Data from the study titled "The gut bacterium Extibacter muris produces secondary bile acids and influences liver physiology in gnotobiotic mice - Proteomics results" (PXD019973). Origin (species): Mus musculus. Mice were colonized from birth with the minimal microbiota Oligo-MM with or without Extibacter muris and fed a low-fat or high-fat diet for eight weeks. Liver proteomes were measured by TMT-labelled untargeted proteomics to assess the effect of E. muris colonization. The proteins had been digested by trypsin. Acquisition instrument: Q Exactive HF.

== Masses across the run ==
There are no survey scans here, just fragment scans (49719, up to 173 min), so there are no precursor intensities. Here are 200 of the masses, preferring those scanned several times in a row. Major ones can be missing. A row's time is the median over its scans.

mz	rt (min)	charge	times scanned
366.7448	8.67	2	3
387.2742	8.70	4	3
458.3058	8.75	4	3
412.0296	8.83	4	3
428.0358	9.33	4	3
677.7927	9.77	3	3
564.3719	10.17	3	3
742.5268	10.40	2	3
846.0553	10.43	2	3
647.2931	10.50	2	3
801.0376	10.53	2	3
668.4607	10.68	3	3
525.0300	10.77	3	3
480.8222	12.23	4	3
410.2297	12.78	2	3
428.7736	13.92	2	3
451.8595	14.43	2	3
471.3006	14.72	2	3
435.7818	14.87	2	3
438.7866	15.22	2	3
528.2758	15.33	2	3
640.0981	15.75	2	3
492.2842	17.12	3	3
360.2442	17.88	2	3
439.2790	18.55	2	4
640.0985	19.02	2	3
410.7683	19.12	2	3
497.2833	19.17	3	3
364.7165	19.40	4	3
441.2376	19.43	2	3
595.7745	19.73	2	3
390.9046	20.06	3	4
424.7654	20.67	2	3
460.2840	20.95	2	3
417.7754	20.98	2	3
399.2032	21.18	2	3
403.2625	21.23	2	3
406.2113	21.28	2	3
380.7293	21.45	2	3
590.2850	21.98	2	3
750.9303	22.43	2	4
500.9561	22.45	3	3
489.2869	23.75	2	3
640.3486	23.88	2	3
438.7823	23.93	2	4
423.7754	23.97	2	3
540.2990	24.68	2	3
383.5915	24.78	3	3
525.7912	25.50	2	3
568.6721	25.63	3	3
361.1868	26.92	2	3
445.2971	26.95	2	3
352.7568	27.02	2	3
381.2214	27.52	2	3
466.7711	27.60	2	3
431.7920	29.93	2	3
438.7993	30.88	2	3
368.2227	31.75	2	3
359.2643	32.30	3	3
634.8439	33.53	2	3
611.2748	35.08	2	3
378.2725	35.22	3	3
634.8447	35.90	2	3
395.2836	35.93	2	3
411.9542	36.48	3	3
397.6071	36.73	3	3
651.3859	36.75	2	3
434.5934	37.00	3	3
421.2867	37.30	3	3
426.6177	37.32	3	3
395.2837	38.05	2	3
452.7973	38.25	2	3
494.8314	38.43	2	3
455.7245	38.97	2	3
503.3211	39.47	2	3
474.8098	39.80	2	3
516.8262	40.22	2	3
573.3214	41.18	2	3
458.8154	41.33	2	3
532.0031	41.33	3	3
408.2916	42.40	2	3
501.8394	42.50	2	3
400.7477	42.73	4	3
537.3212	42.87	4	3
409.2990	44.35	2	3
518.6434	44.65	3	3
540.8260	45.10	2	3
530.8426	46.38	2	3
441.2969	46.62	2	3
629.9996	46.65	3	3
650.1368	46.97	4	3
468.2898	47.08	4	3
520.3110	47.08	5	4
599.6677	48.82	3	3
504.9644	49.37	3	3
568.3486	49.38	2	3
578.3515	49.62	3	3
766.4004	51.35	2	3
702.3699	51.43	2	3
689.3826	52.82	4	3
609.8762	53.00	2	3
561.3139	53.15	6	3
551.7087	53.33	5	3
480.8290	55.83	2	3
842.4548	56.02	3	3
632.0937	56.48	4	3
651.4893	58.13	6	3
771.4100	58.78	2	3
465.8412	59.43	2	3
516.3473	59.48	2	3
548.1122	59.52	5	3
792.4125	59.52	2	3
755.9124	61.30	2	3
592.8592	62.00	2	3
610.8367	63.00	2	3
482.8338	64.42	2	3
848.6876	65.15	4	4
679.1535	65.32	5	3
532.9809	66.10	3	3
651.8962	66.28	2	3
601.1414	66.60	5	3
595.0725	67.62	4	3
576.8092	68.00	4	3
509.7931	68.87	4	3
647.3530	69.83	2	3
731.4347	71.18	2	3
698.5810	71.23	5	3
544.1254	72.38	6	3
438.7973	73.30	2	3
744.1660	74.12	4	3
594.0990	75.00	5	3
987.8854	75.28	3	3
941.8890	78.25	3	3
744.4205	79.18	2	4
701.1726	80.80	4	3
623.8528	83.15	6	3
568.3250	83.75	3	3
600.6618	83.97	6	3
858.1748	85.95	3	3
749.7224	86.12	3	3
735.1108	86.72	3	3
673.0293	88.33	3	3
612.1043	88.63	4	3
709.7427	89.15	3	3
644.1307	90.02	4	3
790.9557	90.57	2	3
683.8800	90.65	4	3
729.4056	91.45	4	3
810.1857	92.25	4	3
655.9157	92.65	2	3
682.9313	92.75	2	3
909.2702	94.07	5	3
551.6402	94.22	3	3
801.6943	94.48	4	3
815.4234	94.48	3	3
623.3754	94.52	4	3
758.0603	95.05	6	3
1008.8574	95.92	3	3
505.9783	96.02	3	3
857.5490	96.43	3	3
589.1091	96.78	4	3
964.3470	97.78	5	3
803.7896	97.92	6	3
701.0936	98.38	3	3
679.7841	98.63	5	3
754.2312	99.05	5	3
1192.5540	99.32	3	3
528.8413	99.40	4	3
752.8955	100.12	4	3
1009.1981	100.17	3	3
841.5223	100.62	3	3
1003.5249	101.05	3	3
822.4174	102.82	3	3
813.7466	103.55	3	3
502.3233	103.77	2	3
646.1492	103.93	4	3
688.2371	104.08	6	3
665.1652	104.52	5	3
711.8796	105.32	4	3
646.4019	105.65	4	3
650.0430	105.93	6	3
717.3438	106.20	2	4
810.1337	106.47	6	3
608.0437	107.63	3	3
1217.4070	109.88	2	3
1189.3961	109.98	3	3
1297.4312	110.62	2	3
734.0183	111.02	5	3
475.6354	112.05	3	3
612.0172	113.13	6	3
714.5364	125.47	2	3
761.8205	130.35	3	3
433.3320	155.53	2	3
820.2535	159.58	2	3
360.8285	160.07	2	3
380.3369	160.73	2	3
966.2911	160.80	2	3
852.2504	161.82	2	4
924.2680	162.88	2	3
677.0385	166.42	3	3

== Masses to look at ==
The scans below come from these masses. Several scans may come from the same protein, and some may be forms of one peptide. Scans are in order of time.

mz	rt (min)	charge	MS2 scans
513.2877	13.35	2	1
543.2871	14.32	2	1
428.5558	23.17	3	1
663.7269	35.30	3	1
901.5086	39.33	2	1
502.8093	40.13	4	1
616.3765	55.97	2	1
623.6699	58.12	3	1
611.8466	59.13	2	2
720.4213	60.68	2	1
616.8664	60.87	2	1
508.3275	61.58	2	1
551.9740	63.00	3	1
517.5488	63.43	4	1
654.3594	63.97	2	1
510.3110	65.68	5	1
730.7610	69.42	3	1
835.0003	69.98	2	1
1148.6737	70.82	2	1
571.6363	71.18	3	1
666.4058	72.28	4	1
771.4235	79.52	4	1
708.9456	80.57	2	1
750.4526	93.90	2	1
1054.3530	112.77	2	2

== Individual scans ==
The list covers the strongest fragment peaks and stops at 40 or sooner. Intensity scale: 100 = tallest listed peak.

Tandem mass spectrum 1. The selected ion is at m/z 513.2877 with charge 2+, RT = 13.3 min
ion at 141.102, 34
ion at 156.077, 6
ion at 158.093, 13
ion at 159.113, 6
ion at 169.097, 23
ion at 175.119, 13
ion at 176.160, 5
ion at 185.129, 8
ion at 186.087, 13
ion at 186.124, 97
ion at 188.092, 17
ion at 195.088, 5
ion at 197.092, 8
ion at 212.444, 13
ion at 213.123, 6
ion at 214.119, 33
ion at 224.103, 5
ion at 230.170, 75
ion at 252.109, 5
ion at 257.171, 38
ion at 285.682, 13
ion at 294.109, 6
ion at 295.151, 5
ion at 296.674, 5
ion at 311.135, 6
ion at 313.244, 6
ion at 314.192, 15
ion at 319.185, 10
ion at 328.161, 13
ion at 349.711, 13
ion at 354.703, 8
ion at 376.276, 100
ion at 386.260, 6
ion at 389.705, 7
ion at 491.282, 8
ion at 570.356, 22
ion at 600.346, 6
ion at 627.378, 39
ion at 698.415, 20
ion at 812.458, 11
Assignment: NVNAGGHK(+229.16) (confident)
From: Non-selective voltage-gated ion channel VDAC1 (Vdac1, Q60932)
Fragment ions: y1 at 376.276 | y3 at 570.356 | y4 at 627.378 | y4++ at 314.192 | y5 at 698.415 | y5++ at 349.711 | y6 at 812.458 | b2 at 214.119 | b3 at 328.161 | b2-NH3 at 197.092 | b3-NH3 at 311.135 | a2 at 186.124 | int. NA-CO at 158.093 | int. NA at 186.087 | int. GH at 195.088 | int. GGH at 252.109 | whole tag at 230.170

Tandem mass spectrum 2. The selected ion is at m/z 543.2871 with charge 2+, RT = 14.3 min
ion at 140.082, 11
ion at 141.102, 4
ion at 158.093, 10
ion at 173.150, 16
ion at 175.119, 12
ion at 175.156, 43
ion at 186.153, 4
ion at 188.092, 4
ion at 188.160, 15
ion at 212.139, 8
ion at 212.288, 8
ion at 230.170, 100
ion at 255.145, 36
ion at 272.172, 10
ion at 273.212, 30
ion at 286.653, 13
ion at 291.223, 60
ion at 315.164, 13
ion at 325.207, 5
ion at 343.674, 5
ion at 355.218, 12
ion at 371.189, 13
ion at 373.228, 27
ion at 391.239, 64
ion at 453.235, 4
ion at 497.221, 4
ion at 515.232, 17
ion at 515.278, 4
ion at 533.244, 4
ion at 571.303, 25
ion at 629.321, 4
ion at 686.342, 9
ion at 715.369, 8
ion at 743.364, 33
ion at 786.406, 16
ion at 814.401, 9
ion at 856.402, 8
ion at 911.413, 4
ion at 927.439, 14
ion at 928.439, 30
Assignment: (+229.16)-GGGGGGGGGAPR (confident)
From: Serine/arginine-rich splicing factor 1 (Srsf1, Q6PDM2)
Fragment ions: y1 at 175.119 | y2 at 272.172 | b5 at 515.278 | b7 at 629.321 | b8 at 686.342 | b9 at 743.364 | b10 at 814.401 | y1-NH3 at 158.093 | y2-NH3 at 255.145 | a9 at 715.369 | a10 at 786.406 | whole tag at 230.170

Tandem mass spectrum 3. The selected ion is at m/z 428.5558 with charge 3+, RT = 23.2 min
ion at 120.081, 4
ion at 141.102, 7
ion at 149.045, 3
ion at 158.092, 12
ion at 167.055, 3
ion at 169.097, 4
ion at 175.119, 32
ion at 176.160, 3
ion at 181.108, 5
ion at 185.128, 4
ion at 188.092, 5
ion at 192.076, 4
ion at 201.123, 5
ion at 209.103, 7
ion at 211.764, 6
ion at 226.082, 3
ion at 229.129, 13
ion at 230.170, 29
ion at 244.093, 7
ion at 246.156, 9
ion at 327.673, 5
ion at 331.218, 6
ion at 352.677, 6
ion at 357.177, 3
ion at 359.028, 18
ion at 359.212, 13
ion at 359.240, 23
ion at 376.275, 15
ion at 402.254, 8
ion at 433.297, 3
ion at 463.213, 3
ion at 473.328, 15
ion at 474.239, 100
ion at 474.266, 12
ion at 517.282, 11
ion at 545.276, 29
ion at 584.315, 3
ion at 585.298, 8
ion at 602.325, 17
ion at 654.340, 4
Assignment: (+229.16)-EDAHQDIAR (confident)
From: Phenazine biosynthesis-like domain-containing protein 2 (Pbld2, Q9CXN7)
Fragment ions: y1 at 175.119 | y2 at 246.156 | y3 at 359.240 | y4 at 474.266 | y5 at 602.325 | b1 at 359.212 | b2 at 474.239 | b3 at 545.276 | b6++ at 463.213 | y1-NH3 at 158.092 | y2-NH3 at 229.129 | y5-H2O at 584.315 | y5-NH3 at 585.298 | a1 at 331.218 | a3 at 517.282 | int. AH-CO at 181.108 | int. IA at 185.128 | int. AH at 209.103 | int. QD at 244.093 | int. QDI at 357.177 | whole tag at 230.170

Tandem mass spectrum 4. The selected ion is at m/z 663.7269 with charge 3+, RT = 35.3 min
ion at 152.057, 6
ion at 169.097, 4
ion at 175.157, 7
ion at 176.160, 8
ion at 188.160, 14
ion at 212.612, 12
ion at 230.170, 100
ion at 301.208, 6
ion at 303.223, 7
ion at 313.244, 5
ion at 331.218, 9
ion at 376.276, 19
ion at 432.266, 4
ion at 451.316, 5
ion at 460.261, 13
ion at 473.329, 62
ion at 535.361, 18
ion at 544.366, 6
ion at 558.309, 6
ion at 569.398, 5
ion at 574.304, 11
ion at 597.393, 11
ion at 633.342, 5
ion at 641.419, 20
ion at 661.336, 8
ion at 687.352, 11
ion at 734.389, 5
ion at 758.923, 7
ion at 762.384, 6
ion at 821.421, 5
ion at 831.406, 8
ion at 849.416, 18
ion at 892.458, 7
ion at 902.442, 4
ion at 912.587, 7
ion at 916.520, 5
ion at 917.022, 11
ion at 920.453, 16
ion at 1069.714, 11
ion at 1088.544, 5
Assignment: (+229.16)-TENSTSAPAAK(+229.16)PK(+229.16) (confident)
From: Histone H1.0 (H1-0, P10922)
Fragment ions: y1 at 376.276 | y2 at 473.329 | y4++ at 451.316 | y6 at 1069.714 | y6++ at 535.361 | b1 at 331.218 | b2 at 460.261 | b3 at 574.304 | b4 at 661.336 | b5 at 762.384 | b6 at 849.416 | b7 at 920.453 | b9 at 1088.544 | b11++ at 758.923 | b6-H2O at 831.406 | b7-H2O at 902.442 | a1 at 303.223 | a2 at 432.266 | a4 at 633.342 | a5 at 734.389 | a6 at 821.421 | a7 at 892.458 | int. AP at 169.097 | int. PAAK(+229.16) at 597.393 | whole tag at 230.170

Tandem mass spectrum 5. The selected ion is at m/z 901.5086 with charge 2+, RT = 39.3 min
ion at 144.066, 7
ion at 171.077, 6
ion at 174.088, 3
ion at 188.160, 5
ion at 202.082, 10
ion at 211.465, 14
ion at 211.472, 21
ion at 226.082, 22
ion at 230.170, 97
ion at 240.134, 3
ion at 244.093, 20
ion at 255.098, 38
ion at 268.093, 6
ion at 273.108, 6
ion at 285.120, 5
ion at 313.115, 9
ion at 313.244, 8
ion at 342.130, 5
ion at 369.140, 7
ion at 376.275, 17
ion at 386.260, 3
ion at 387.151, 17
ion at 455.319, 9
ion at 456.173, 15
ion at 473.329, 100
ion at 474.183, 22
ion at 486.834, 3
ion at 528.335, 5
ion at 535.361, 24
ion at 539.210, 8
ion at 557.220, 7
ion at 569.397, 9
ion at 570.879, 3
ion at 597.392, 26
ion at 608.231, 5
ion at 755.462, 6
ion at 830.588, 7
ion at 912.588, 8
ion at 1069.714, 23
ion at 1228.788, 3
Compared with scan 4, the neutral mass is about 187.16 Da lighter. Recurring here: that scan's y1, y2, y6 and y6++. Moved by the same mass: scan 4's b1 to 144.066, b2 to 273.108, b3 to 387.151, b4 to 474.183.
Assignment: (+42.01)-TENSTSAPAAK(+229.16)PK(+229.16) (confident)
From: Histone H1.0 (H1-0, P10922)
Fragment ions: y1 at 376.275 | y2 at 473.329 | y3 at 830.588 | y6 at 1069.714 | y6++ at 535.361 | y7++ at 570.879 | b1 at 144.066 | b2 at 273.108 | b3 at 387.151 | b4 at 474.183 | y2-H2O at 455.319 | b2-H2O at 255.098 | b3-H2O at 369.140 | b4-H2O at 456.173 | b5-H2O at 557.220 | int. NS-CO at 174.088 | int. NS at 202.082 | int. EN-H2O at 226.082 | int. APA at 240.134 | int. EN at 244.093 | int. PAAK(+229.16) at 597.392 | whole tag at 230.170

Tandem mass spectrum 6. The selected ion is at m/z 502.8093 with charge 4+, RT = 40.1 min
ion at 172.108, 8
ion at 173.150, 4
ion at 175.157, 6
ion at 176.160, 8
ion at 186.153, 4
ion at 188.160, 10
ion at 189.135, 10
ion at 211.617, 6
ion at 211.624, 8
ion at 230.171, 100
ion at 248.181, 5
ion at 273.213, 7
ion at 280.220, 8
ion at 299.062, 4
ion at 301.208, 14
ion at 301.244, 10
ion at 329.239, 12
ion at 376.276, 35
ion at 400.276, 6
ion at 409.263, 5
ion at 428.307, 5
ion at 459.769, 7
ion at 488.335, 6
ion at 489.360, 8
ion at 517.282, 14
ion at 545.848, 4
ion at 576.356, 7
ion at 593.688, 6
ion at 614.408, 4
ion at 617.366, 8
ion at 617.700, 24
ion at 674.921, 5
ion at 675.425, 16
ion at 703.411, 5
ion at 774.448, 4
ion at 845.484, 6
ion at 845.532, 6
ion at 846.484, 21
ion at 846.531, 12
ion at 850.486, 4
Assignment: (+229.16)-K(+229.16)SEDDEK(+229.16)LK(+229.16) (confident)
From: SAP domain-containing ribonucleoprotein (Sarnp, Q9D1J3)
Fragment ions: y1 at 376.276 | y2 at 489.360 | y4++ at 488.335 | y5++ at 545.848 | b4++ at 459.769 | b5++ at 517.282 | whole tag at 230.171

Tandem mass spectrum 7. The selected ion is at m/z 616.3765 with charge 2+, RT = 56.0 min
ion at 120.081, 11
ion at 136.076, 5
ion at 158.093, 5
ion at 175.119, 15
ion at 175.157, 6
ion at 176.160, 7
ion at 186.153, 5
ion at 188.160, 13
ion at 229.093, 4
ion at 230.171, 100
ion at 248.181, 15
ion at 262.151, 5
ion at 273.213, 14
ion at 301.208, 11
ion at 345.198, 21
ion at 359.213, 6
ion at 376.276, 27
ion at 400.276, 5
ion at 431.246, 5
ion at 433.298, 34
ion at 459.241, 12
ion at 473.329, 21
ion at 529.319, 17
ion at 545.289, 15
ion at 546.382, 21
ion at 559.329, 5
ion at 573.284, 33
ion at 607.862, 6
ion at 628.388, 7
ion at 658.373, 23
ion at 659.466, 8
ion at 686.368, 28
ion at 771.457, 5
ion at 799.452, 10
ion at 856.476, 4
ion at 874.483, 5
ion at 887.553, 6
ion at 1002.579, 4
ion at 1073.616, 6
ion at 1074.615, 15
Assignment: (+229.16)-DNNLLGK(+229.16) (confident)
From: Heat shock cognate 71 kDa protein (Hspa8, P63017) (or a close relative)
Fragment ions: y1 at 376.276 | y2 at 433.298 | y3 at 546.382 | y4 at 659.466 | y6 at 887.553 | b1 at 345.198 | b2 at 459.241 | b3 at 573.284 | b4 at 686.368 | b5 at 799.452 | b6 at 856.476 | a2 at 431.246 | a3 at 545.289 | a4 at 658.373 | a5 at 771.457 | precursor-NH3++ at 607.862 | int. NN at 229.093 | whole tag at 230.171

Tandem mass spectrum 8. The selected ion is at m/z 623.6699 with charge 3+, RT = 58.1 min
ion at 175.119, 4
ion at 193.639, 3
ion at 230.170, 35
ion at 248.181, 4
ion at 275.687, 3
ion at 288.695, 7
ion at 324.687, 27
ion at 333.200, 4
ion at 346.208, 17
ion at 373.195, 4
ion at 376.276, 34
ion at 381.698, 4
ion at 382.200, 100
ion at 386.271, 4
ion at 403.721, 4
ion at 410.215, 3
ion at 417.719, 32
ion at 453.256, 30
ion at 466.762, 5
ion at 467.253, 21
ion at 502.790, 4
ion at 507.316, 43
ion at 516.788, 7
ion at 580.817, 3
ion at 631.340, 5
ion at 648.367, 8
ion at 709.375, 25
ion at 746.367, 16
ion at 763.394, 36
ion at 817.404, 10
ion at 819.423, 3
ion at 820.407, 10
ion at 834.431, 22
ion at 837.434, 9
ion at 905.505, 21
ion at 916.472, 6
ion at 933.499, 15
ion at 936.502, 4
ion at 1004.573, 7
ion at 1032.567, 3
Assignment: (+229.16)-RFDDAVVQSDMK(+229.16) (confident)
From: Heat shock cognate 71 kDa protein (Hspa8, P63017)
Fragment ions: y1 at 376.276 | y2 at 507.316 | y4 at 709.375 | y5 at 837.434 | y6 at 936.502 | b1 at 386.271 | b1++ at 193.639 | b3 at 648.367 | b3++ at 324.687 | b4 at 763.394 | b4++ at 382.200 | b5 at 834.431 | b5++ at 417.719 | b6 at 933.499 | b6++ at 467.253 | b7 at 1032.567 | b7++ at 516.788 | b8++ at 580.817 | y5-H2O at 819.423 | y5-NH3 at 820.407 | y5-H2O++ at 410.215 | b3-NH3 at 631.340 | b4-NH3 at 746.367 | b4-H2O++ at 373.195 | b5-NH3 at 817.404 | b6-NH3 at 916.472 | a6 at 905.505 | a7 at 1004.573 | whole tag at 230.170

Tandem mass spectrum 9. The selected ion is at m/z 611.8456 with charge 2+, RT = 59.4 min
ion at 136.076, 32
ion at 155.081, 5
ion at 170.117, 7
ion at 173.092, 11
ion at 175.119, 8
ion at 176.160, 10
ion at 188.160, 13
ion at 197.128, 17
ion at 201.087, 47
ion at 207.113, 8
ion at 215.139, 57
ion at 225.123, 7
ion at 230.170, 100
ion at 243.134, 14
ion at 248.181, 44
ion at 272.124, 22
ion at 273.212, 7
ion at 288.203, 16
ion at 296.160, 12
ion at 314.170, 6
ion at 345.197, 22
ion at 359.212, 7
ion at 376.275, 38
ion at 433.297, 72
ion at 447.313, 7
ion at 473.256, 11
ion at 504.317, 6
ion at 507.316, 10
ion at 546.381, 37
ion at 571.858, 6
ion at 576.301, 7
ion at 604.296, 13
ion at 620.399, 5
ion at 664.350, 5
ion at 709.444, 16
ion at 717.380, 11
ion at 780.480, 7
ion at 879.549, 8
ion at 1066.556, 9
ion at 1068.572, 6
Assignment: EIAEAYLGK(+229.16) (confident)
From: Heat shock cognate 71 kDa protein (Hspa8, P63017)
Fragment ions: y1 at 376.275 | y2 at 433.297 | y3 at 546.381 | y4 at 709.444 | y5 at 780.480 | b2 at 243.134 | b3 at 314.170 | b2-H2O at 225.123 | b3-H2O at 296.160 | a2 at 215.139 | int. AEA at 272.124 | imm Y at 136.076 | whole tag at 230.170

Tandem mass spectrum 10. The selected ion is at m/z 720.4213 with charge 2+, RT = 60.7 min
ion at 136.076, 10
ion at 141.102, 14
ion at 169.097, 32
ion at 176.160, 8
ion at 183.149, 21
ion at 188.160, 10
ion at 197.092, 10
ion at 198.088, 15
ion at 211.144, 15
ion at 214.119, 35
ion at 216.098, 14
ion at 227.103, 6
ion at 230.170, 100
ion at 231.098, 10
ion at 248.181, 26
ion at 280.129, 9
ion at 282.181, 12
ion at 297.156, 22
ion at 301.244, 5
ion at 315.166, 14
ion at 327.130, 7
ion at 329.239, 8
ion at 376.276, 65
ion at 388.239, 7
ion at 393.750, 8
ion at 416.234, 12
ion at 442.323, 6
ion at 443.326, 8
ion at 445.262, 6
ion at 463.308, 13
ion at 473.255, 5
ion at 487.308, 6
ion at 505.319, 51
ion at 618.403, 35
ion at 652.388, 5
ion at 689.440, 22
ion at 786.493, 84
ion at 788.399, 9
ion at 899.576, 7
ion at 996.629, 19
Assignment: VNTEPLPAIEK(+229.16) (confident)
From: Phenazine biosynthesis-like domain-containing protein 2 (Pbld2, Q9CXN7) (or a close relative)
Fragment ions: y1 at 376.276 | y2 at 505.319 | y3 at 618.403 | y4 at 689.440 | y5 at 786.493 | y5++ at 393.750 | y6 at 899.576 | y7 at 996.629 | b2 at 214.119 | b3 at 315.166 | y2-H2O at 487.308 | b2-NH3 at 197.092 | b3-H2O at 297.156 | int. PA-CO at 141.102 | int. PA at 169.097 | int. PL-CO at 183.149 | int. NT-H2O at 198.088 | int. PL at 211.144 | int. NT at 216.098 | int. EP at 227.103 | int. TE at 231.098 | int. LPA at 282.181 | whole tag at 230.170

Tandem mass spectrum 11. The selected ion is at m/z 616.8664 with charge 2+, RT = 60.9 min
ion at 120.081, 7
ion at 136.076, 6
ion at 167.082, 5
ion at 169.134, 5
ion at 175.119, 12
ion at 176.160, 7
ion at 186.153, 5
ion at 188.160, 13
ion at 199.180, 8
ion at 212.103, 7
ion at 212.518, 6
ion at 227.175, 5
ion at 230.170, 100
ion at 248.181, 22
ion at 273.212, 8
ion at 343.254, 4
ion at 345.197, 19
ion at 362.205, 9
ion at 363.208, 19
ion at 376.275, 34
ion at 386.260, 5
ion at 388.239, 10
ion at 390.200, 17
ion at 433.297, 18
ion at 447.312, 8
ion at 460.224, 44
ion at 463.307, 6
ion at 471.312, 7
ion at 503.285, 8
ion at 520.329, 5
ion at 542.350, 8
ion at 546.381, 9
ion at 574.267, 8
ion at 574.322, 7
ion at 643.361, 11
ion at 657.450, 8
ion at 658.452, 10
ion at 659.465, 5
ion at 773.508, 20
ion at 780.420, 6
Against scan 7, this peptide measures about 0.98 Da heavier. Recurring here: that scan's b1, y1, y2, y3 and y4. Shifted by that mass: scan 7's b2 to 460.224, b3 to 574.267.
Assignment: (+229.16)-DN(+0.98)NLLGK(+229.16) (confident)
From: Heat shock cognate 71 kDa protein (Hspa8, P63017) (or a close relative)
Fragment ions: y1 at 376.275 | y2 at 433.297 | y3 at 546.381 | y4 at 659.465 | y5 at 773.508 | b1 at 345.197 | b2 at 460.224 | b3 at 574.267 | whole tag at 230.170

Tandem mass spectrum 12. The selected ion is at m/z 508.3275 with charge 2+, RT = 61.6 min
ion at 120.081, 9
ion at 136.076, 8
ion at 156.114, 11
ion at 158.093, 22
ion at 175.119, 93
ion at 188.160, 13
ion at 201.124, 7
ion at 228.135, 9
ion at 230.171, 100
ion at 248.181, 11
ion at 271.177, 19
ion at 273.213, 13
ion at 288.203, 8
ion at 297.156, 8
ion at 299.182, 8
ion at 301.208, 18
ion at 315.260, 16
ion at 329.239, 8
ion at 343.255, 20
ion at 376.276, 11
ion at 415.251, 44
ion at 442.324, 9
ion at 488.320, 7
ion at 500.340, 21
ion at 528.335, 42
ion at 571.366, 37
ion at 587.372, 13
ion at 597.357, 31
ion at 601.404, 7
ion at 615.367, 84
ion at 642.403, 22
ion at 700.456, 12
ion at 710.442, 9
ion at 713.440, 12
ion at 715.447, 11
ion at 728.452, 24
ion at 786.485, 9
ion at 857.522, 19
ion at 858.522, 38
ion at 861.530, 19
Assignment: (+229.16)-ANLSLLR (confident)
From: Splicing factor, proline- and glutamine-rich (Sfpq, Q8VIJ6)
Fragment ions: y1 at 175.119 | y2 at 288.203 | y4 at 488.320 | y5 at 601.404 | y6 at 715.447 | b1 at 301.208 | b2 at 415.251 | b3 at 528.335 | b4 at 615.367 | b5 at 728.452 | y1-NH3 at 158.093 | y2-NH3 at 271.177 | b4-H2O at 597.357 | b5-H2O at 710.442 | a1 at 273.213 | a3 at 500.340 | a4 at 587.372 | a5 at 700.456 | int. LS at 201.124 | int. NL at 228.135 | whole tag at 230.171

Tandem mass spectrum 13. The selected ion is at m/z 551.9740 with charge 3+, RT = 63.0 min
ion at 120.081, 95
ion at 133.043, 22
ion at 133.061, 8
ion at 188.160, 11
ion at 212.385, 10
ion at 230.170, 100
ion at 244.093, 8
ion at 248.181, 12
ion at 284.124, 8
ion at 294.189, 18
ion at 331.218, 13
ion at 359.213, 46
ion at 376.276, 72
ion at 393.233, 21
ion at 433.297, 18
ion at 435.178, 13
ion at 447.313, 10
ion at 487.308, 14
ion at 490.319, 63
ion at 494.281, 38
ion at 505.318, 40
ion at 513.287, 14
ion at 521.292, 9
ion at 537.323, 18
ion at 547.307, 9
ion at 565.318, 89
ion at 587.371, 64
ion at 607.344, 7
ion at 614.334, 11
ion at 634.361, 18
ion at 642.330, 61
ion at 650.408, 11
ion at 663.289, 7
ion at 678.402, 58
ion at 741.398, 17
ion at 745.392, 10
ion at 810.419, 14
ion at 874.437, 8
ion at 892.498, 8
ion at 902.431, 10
Assignment: (+229.16)-YTALVDQEEK(+229.16) (confident)
From: ATP synthase peripheral stalk subunit d, mitochondrial (Atp5pd, Q9DCX2)
Fragment ions: y1 at 376.276 | y2 at 505.318 | y3 at 634.361 | b1 at 393.233 | b2 at 494.281 | b3 at 565.318 | b4 at 678.402 | b6 at 892.498 | y2-H2O at 487.308 | y4-NH3 at 745.392 | b3-H2O at 547.307 | a3 at 537.323 | a4 at 650.408 | whole tag at 230.170

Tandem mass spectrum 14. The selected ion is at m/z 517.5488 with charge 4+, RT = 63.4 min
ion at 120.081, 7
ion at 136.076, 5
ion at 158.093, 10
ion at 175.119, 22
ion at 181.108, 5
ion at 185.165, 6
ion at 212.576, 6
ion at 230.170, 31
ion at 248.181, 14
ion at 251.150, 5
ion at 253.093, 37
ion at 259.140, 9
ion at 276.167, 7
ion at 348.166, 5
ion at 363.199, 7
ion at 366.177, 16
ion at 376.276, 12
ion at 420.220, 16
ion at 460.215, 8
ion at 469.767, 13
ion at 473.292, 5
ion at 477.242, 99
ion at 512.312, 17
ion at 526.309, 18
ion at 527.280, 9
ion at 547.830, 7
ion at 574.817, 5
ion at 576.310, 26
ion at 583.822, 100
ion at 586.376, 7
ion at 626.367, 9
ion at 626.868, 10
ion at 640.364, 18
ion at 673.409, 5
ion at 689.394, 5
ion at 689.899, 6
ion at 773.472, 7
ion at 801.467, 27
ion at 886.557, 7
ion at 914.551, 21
Assignment: LDK(+229.16)SQIHDIVLVGGSTR (confident)
From: Heat shock cognate 71 kDa protein (Hspa8, P63017)
Fragment ions: y1 at 175.119 | y2 at 276.167 | y3 at 363.199 | y4 at 420.220 | y5 at 477.242 | y6 at 576.310 | y7 at 689.394 | b3 at 586.376 | b4 at 673.409 | b5 at 801.467 | b6 at 914.551 | b7++ at 526.309 | b8++ at 583.822 | b9++ at 640.364 | b10++ at 689.899 | y1-NH3 at 158.093 | y2-NH3 at 259.140 | y5-NH3 at 460.215 | b8-H2O++ at 574.817 | a5 at 773.472 | a6 at 886.557 | int. IH at 251.150 | int. HD at 253.093 | int. IHD at 366.177 | int. DK(+229.16) at 473.292 | whole tag at 230.170

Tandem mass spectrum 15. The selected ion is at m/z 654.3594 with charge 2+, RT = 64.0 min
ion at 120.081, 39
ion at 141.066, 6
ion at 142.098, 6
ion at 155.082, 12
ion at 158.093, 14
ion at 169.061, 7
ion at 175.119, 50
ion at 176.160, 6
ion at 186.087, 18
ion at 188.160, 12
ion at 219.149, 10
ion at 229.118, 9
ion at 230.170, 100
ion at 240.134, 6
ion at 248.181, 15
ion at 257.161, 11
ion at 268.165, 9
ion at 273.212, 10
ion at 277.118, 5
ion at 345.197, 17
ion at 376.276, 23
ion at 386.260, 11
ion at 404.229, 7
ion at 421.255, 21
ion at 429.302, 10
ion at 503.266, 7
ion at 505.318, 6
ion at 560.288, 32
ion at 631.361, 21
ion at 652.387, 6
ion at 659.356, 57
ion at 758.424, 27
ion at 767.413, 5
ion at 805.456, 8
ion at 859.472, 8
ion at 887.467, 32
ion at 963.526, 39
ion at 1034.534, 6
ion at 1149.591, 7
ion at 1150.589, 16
Assignment: (+229.16)-DGTGVVEFVR (confident)
From: Serine/arginine-rich splicing factor 1 (Srsf1, Q6PDM2)
Fragment ions: y1 at 175.119 | y3 at 421.255 | y7 at 805.456 | y9 at 963.526 | b1 at 345.197 | b3 at 503.266 | b4 at 560.288 | b5 at 659.356 | b6 at 758.424 | b7 at 887.467 | b8 at 1034.534 | y1-NH3 at 158.093 | y2-NH3 at 257.161 | y3-NH3 at 404.229 | y5-H2O at 631.361 | a7 at 859.472 | int. VE at 229.118 | int. EF at 277.118 | imm F at 120.081 | whole tag at 230.170

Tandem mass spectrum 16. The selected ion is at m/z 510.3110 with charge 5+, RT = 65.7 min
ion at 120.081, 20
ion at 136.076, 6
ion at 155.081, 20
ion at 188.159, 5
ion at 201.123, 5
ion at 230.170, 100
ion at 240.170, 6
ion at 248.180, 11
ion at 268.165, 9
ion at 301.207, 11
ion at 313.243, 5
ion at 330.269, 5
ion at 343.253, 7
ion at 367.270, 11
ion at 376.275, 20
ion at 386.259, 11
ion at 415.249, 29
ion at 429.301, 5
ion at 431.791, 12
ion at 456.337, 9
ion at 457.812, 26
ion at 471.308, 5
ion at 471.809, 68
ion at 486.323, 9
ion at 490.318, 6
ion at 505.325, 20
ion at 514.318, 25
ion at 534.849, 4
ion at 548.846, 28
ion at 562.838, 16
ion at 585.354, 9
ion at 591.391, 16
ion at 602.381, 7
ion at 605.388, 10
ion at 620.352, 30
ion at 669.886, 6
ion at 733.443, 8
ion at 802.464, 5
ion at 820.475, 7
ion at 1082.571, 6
Assignment: (+229.16)-ANVAK(+229.16)PGLVDDFEK(+229.16)K(+229.16) (confident)
From: ATP synthase peripheral stalk subunit d, mitochondrial (Atp5pd, Q9DCX2)
Fragment ions: y1 at 376.275 | y2++ at 367.270 | y3++ at 431.791 | y4++ at 505.325 | y5++ at 562.838 | y6++ at 620.352 | y7++ at 669.886 | b1 at 301.207 | b2 at 415.249 | b3 at 514.318 | b4 at 585.354 | b5++ at 471.809 | b7++ at 548.846 | b8++ at 605.388 | a3 at 486.323 | int. PG at 155.081 | int. PGL at 268.165 | int. AK(+229.16) at 429.301 | imm F at 120.081 | whole tag at 230.170

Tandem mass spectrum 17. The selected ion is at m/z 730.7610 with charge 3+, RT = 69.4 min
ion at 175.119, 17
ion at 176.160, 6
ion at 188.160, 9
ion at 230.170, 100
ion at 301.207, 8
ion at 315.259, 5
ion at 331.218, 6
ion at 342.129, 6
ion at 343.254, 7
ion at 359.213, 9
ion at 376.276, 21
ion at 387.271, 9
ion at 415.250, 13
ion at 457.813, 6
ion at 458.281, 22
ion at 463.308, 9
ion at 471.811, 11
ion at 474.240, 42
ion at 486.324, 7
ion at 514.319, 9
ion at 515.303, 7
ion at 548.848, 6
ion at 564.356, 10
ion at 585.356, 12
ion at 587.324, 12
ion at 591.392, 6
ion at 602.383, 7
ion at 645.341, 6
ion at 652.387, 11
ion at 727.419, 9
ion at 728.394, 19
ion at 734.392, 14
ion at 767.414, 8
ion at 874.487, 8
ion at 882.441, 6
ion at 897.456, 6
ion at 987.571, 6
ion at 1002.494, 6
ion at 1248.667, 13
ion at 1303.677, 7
Against scan 16, this peptide measures about 357.26 Da lighter. Shared peaks include that scan's b1, b2, b3, b4, b5++, b7++ and y1.
Assignment: (+229.16)-ANVAK(+229.16)PGLVDDFEK(+229.16) (confident)
From: ATP synthase peripheral stalk subunit d, mitochondrial (Atp5pd, Q9DCX2)
Fragment ions: y1 at 376.276 | y3 at 652.387 | y4 at 767.414 | y5 at 882.441 | y9 at 1248.667 | b1 at 301.207 | b2 at 415.250 | b3 at 514.319 | b4 at 585.356 | b5++ at 471.811 | b7++ at 548.848 | a3 at 486.324 | whole tag at 230.170
Apparently also in the isolation window: (+229.16)-EDIFYTSK(+229.16), 2+, precursor 730.90. Ions: y2 at 463.308 | b2 at 474.240 | y3 at 564.356 | b3 at 587.324 | y4 at 727.419 | b4 at 734.392 | y5 at 874.487 | b5 at 897.456 | y6 at 987.571

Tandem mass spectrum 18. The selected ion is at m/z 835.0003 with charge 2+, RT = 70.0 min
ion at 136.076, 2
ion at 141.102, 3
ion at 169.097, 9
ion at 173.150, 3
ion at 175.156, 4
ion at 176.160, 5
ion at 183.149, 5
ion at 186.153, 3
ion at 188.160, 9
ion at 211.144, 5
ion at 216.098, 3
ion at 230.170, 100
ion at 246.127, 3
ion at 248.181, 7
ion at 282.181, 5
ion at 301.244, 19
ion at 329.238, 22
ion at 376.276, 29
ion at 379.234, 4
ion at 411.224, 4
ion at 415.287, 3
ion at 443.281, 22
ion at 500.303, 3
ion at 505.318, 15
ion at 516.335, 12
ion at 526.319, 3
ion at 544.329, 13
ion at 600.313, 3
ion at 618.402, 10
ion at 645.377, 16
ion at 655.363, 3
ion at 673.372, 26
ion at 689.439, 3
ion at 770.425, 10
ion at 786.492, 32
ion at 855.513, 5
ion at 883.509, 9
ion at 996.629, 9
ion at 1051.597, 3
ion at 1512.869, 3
Against scan 10, this peptide measures about 229.16 Da heavier. Recurring here: that scan's y1, y2, y3, y4, y5 and y7. Shifted by that mass: scan 10's b2 to 443.281, b3 to 544.329.
Assignment: (+229.16)-VNTEPLPAIEK(+229.16) (confident)
From: Phenazine biosynthesis-like domain-containing protein 2 (Pbld2, Q9CXN7) (or a close relative)
Fragment ions: y1 at 376.276 | y2 at 505.318 | y3 at 618.402 | y4 at 689.439 | y5 at 786.492 | y7 at 996.629 | b1 at 329.238 | b2 at 443.281 | b3 at 544.329 | b4 at 673.372 | b5 at 770.425 | b6 at 883.509 | b8 at 1051.597 | b3-H2O at 526.319 | b4-H2O at 655.363 | a1 at 301.244 | a2 at 415.287 | a3 at 516.335 | a4 at 645.377 | a6 at 855.513 | int. PA-CO at 141.102 | int. PA at 169.097 | int. PL-CO at 183.149 | int. PL at 211.144 | int. NT at 216.098 | int. LPA at 282.181 | int. PLPA at 379.234 | int. PAIE at 411.224 | whole tag at 230.170

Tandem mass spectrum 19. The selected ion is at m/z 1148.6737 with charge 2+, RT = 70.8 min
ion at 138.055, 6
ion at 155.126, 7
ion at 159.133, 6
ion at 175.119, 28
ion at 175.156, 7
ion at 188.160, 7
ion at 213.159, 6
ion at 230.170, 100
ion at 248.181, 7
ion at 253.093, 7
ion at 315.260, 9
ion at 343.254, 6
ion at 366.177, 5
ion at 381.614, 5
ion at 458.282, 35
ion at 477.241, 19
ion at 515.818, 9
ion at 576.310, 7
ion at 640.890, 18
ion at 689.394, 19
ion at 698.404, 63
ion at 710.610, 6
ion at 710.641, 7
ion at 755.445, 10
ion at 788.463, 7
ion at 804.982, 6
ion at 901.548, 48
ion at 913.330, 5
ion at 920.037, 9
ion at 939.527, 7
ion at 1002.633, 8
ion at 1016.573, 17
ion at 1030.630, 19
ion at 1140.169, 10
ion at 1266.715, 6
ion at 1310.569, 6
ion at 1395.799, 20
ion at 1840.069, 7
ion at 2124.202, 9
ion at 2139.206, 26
Against scan 14, the neutral mass is about 229.17 Da heavier. Shared peaks include that scan's y1, y5, y6 and y7. Shifted by that mass, divided by the ion's charge: scan 14's b5 to 1030.630, b8++ to 698.404.
Assignment: (+229.16)-LDK(+229.16)SQIHDIVLVGGSTR (confident)
From: Heat shock cognate 71 kDa protein (Hspa8, P63017)
Fragment ions: y1 at 175.119 | y5 at 477.241 | y6 at 576.310 | y7 at 689.394 | y8 at 788.463 | y9 at 901.548 | y10 at 1016.573 | y12 at 1266.715 | y15++ at 920.037 | b1 at 343.254 | b2 at 458.282 | b5 at 1030.630 | b8 at 1395.799 | b8++ at 698.404 | a1 at 315.260 | a5 at 1002.633 | precursor-NH3++ at 1140.169 | int. IV at 213.159 | int. HD at 253.093 | int. IHD at 366.177 | whole tag at 230.170

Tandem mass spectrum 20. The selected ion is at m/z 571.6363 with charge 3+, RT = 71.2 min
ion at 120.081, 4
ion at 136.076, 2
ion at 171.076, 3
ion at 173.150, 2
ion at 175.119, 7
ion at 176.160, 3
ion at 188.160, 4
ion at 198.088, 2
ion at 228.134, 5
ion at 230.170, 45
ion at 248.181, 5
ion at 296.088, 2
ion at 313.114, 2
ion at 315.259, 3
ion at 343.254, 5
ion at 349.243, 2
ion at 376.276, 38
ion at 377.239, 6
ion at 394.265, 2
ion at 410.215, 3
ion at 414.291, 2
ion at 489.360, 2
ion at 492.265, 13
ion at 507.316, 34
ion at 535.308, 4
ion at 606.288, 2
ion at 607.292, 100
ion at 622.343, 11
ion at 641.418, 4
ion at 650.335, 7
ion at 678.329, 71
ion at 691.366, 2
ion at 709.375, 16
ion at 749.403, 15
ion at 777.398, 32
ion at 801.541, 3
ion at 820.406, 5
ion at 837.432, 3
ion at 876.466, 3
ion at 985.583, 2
Relative to scan 8, the neutral mass is about 156.10 Da lighter. Shared peaks include scan 8's y1, y2, y4 and y5. Moved by the same mass: scan 8's b3 to 492.265 (b2 here), b4 to 607.292 (b3 here), b5 to 678.329 (b4 here), b6 to 777.398 (b5 here), b7 to 876.466 (b6 here).
Assignment: (+229.16)-FDDAVVQSDMK(+229.16) (confident)
From: Heat shock cognate 71 kDa protein (Hspa8, P63017)
Fragment ions: y1 at 376.276 | y2 at 507.316 | y3 at 622.343 | y4 at 709.375 | y5 at 837.432 | b1 at 377.239 | b2 at 492.265 | b3 at 607.292 | b4 at 678.329 | b5 at 777.398 | b6 at 876.466 | y4-H2O at 691.366 | y5-NH3 at 820.406 | y5-H2O++ at 410.215 | a1 at 349.243 | a4 at 650.335 | a5 at 749.403 | int. VQ at 228.134 | imm F at 120.081 | whole tag at 230.170

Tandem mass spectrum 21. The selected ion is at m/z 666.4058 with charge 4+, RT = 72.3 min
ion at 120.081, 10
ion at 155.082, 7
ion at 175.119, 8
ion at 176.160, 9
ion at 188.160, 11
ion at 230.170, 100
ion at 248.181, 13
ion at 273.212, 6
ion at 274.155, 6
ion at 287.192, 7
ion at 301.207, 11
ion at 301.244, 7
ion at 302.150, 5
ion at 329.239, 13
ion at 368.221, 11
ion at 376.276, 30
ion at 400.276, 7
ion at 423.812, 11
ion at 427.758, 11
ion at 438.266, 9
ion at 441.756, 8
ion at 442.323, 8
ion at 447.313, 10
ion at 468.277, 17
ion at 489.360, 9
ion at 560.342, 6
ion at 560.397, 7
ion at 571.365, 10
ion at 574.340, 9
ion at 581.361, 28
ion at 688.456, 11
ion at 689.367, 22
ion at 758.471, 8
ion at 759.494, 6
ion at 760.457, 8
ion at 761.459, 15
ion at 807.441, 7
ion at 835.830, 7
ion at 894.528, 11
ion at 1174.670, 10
Assignment: (+229.16)-GLSSDTK(+229.16)PMVNLDK(+229.16)LK(+229.16) (confident)
From: SAP domain-containing ribonucleoprotein (Sarnp, Q9D1J3)
Fragment ions: y1 at 376.276 | y2 at 489.360 | y3++ at 423.812 | y9++ at 758.471 | b1 at 287.192 | b2 at 400.276 | b4 at 574.340 | b5 at 689.367 | whole tag at 230.170

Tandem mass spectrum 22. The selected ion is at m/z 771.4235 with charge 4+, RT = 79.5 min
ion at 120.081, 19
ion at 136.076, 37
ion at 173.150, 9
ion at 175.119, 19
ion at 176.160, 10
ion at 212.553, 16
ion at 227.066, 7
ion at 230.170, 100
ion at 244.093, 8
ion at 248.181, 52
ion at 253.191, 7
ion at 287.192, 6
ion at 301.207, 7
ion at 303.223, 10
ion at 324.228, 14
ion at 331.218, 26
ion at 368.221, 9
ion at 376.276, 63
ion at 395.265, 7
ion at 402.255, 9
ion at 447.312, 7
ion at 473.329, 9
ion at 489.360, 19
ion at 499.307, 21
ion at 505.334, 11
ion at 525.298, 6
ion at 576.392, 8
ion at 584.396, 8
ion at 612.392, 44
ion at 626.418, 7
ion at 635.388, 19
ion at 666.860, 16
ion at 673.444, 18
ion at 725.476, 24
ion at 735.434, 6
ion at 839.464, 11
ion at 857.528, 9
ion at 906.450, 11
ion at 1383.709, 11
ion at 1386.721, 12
Assignment: (+229.16)-AHSPILNTEGTVIGTVTSGC(+57.02)PSPSLK(+229.16) picked at isotope +1 (fairly confident)
From: Aminomethyltransferase, mitochondrial (Amt, Q8CFA2)
Fragment ions: y1 at 376.276 | y2 at 489.360 | y3 at 576.392 | y4 at 673.444 | y6 at 857.528 | b1 at 301.207 | b3 at 525.298 | b5 at 735.434 | b5++ at 368.221 | b11-H2O++ at 666.860 | int. PIL at 324.228 | whole tag at 230.170

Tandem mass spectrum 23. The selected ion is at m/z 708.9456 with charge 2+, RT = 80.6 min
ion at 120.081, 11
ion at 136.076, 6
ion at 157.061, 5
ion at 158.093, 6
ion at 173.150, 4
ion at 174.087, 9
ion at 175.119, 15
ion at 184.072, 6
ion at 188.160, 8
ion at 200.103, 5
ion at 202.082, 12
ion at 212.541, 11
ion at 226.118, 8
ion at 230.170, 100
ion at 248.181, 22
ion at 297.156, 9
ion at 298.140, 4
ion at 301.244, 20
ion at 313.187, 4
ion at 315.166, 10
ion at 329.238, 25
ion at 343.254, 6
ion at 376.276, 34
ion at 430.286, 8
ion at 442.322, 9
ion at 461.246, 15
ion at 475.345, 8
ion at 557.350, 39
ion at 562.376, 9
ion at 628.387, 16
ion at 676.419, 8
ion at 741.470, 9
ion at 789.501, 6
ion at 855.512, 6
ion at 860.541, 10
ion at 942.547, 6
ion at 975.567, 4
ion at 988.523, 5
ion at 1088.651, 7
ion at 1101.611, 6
Assignment: (+229.16)-VLDALNSVK(+229.16) (confident)
From: Carbonic anhydrase 1 (Ca1, P13634)
Fragment ions: y1 at 376.276 | y2 at 475.345 | y3 at 562.376 | y4 at 676.419 | y5 at 789.501 | y6 at 860.541 | y7 at 975.567 | y8 at 1088.651 | b1 at 329.238 | b2 at 442.322 | b3 at 557.350 | b4 at 628.387 | b5 at 741.470 | b6 at 855.512 | b7 at 942.547 | a1 at 301.244 | int. NS-CO at 174.087 | int. NS-H2O at 184.072 | int. NS at 202.082 | int. LNS-H2O at 297.156 | int. LNS at 315.166 | whole tag at 230.170

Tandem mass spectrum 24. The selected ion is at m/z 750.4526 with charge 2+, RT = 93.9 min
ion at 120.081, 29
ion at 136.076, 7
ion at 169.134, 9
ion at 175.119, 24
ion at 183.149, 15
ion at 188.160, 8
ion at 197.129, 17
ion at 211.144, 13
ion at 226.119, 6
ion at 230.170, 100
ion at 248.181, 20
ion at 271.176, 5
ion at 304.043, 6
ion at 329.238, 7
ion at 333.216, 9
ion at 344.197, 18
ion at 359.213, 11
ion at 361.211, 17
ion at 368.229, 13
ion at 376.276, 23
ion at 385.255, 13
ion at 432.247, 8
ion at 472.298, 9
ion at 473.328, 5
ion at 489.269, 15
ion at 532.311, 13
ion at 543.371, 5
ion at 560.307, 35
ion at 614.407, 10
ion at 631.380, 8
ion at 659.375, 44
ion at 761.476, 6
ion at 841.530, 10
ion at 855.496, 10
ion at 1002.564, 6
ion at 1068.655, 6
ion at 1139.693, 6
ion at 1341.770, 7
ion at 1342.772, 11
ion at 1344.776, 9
Assignment: (+229.16)-MAGAVPVFIPLR (confident)
From: Kynurenine--oxoglutarate transaminase 3 (Kyat3, Q71RI9)
Fragment ions: y1 at 175.119 | y3 at 385.255 | y7 at 841.530 | y10 at 1068.655 | y11 at 1139.693 | b1 at 361.211 | b2 at 432.247 | b3 at 489.269 | b4 at 560.307 | b5 at 659.375 | b7 at 855.496 | b8 at 1002.564 | y2-NH3 at 271.176 | y3-NH3 at 368.229 | a1 at 333.216 | a4 at 532.311 | a5 at 631.380 | int. VP-CO at 169.134 | int. IP-CO at 183.149 | int. VP at 197.129 | int. IP at 211.144 | int. PVF at 344.197 | imm F at 120.081 | whole tag at 230.170

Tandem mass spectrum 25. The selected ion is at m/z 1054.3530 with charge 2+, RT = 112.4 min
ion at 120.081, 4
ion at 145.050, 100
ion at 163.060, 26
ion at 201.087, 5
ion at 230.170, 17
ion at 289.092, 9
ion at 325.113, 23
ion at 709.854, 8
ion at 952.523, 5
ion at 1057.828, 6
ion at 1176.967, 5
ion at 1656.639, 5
Assignment: not identified

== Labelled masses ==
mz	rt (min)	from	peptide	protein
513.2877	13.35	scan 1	NVNAGGHK(+229.16)	Vdac1
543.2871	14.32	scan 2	(+229.16)-GGGGGGGGGAPR	Srsf1
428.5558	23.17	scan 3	(+229.16)-EDAHQDIAR	Pbld2
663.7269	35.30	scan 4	(+229.16)-TENSTSAPAAK(+229.16)PK(+229.16)	H1-0
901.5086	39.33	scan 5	(+42.01)-TENSTSAPAAK(+229.16)PK(+229.16)	H1-0
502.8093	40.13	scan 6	(+229.16)-K(+229.16)SEDDEK(+229.16)LK(+229.16)	Sarnp
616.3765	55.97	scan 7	(+229.16)-DNNLLGK(+229.16)	Hspa8 (or a close relative)
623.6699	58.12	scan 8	(+229.16)-RFDDAVVQSDMK(+229.16)	Hspa8
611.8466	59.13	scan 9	EIAEAYLGK(+229.16)	Hspa8
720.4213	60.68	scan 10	VNTEPLPAIEK(+229.16)	Pbld2 (or a close relative)
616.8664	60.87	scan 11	(+229.16)-DN(+0.98)NLLGK(+229.16)	Hspa8 (or a close relative)
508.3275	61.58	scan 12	(+229.16)-ANLSLLR	Sfpq
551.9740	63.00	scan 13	(+229.16)-YTALVDQEEK(+229.16)	Atp5pd
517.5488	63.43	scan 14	LDK(+229.16)SQIHDIVLVGGSTR	Hspa8
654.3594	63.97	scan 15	(+229.16)-DGTGVVEFVR	Srsf1
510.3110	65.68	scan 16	(+229.16)-ANVAK(+229.16)PGLVDDFEK(+229.16)K(+229.16)	Atp5pd
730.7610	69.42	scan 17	(+229.16)-ANVAK(+229.16)PGLVDDFEK(+229.16)	Atp5pd
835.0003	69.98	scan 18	(+229.16)-VNTEPLPAIEK(+229.16)	Pbld2 (or a close relative)
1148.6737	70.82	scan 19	(+229.16)-LDK(+229.16)SQIHDIVLVGGSTR	Hspa8
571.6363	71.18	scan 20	(+229.16)-FDDAVVQSDMK(+229.16)	Hspa8
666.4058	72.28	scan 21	(+229.16)-GLSSDTK(+229.16)PMVNLDK(+229.16)LK(+229.16)	Sarnp
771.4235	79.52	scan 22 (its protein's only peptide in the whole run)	(+229.16)-AHSPILNTEGTVIGTVTSGC(+57.02)PSPSLK(+229.16) picked at isotope +1	Amt (rests on one peptide)
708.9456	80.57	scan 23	(+229.16)-VLDALNSVK(+229.16)	Ca1
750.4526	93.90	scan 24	(+229.16)-MAGAVPVFIPLR	Kyat3
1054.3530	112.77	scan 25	not assigned	-

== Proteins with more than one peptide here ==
- Scans 2 and 15: 2 peptides of Serine/arginine-rich splicing factor 1 (Srsf1, Q6PDM2). These scans cover residues 98-109 and 155-164 of its 248 residues.
- Scans 3, 10 and 18: 2 peptides of Phenazine biosynthesis-like domain-containing protein 2 (Pbld2, Q9CXN7). These scans cover residues 32-40 and 179-189 of its 288 residues. 1 of the peptides could also come from a close relative.
- Scans 6 and 21: 2 peptides of SAP domain-containing ribonucleoprotein (Sarnp, Q9D1J3). These scans cover residues 136-151 and 167-175 of its 210 residues.
- Scans 7, 8, 9, 11, 14, 19 and 20: 5 peptides of Heat shock cognate 71 kDa protein (Hspa8, P63017). These scans cover residues 77-88, 129-137, 326-342 and 452-458 of its 646 residues. 1 of the peptides could also come from a close relative.
- Scans 13, 16 and 17: 3 peptides of ATP synthase peripheral stalk subunit d, mitochondrial (Atp5pd, Q9DCX2). These scans cover residues 59-73 and 86-95 of its 161 residues.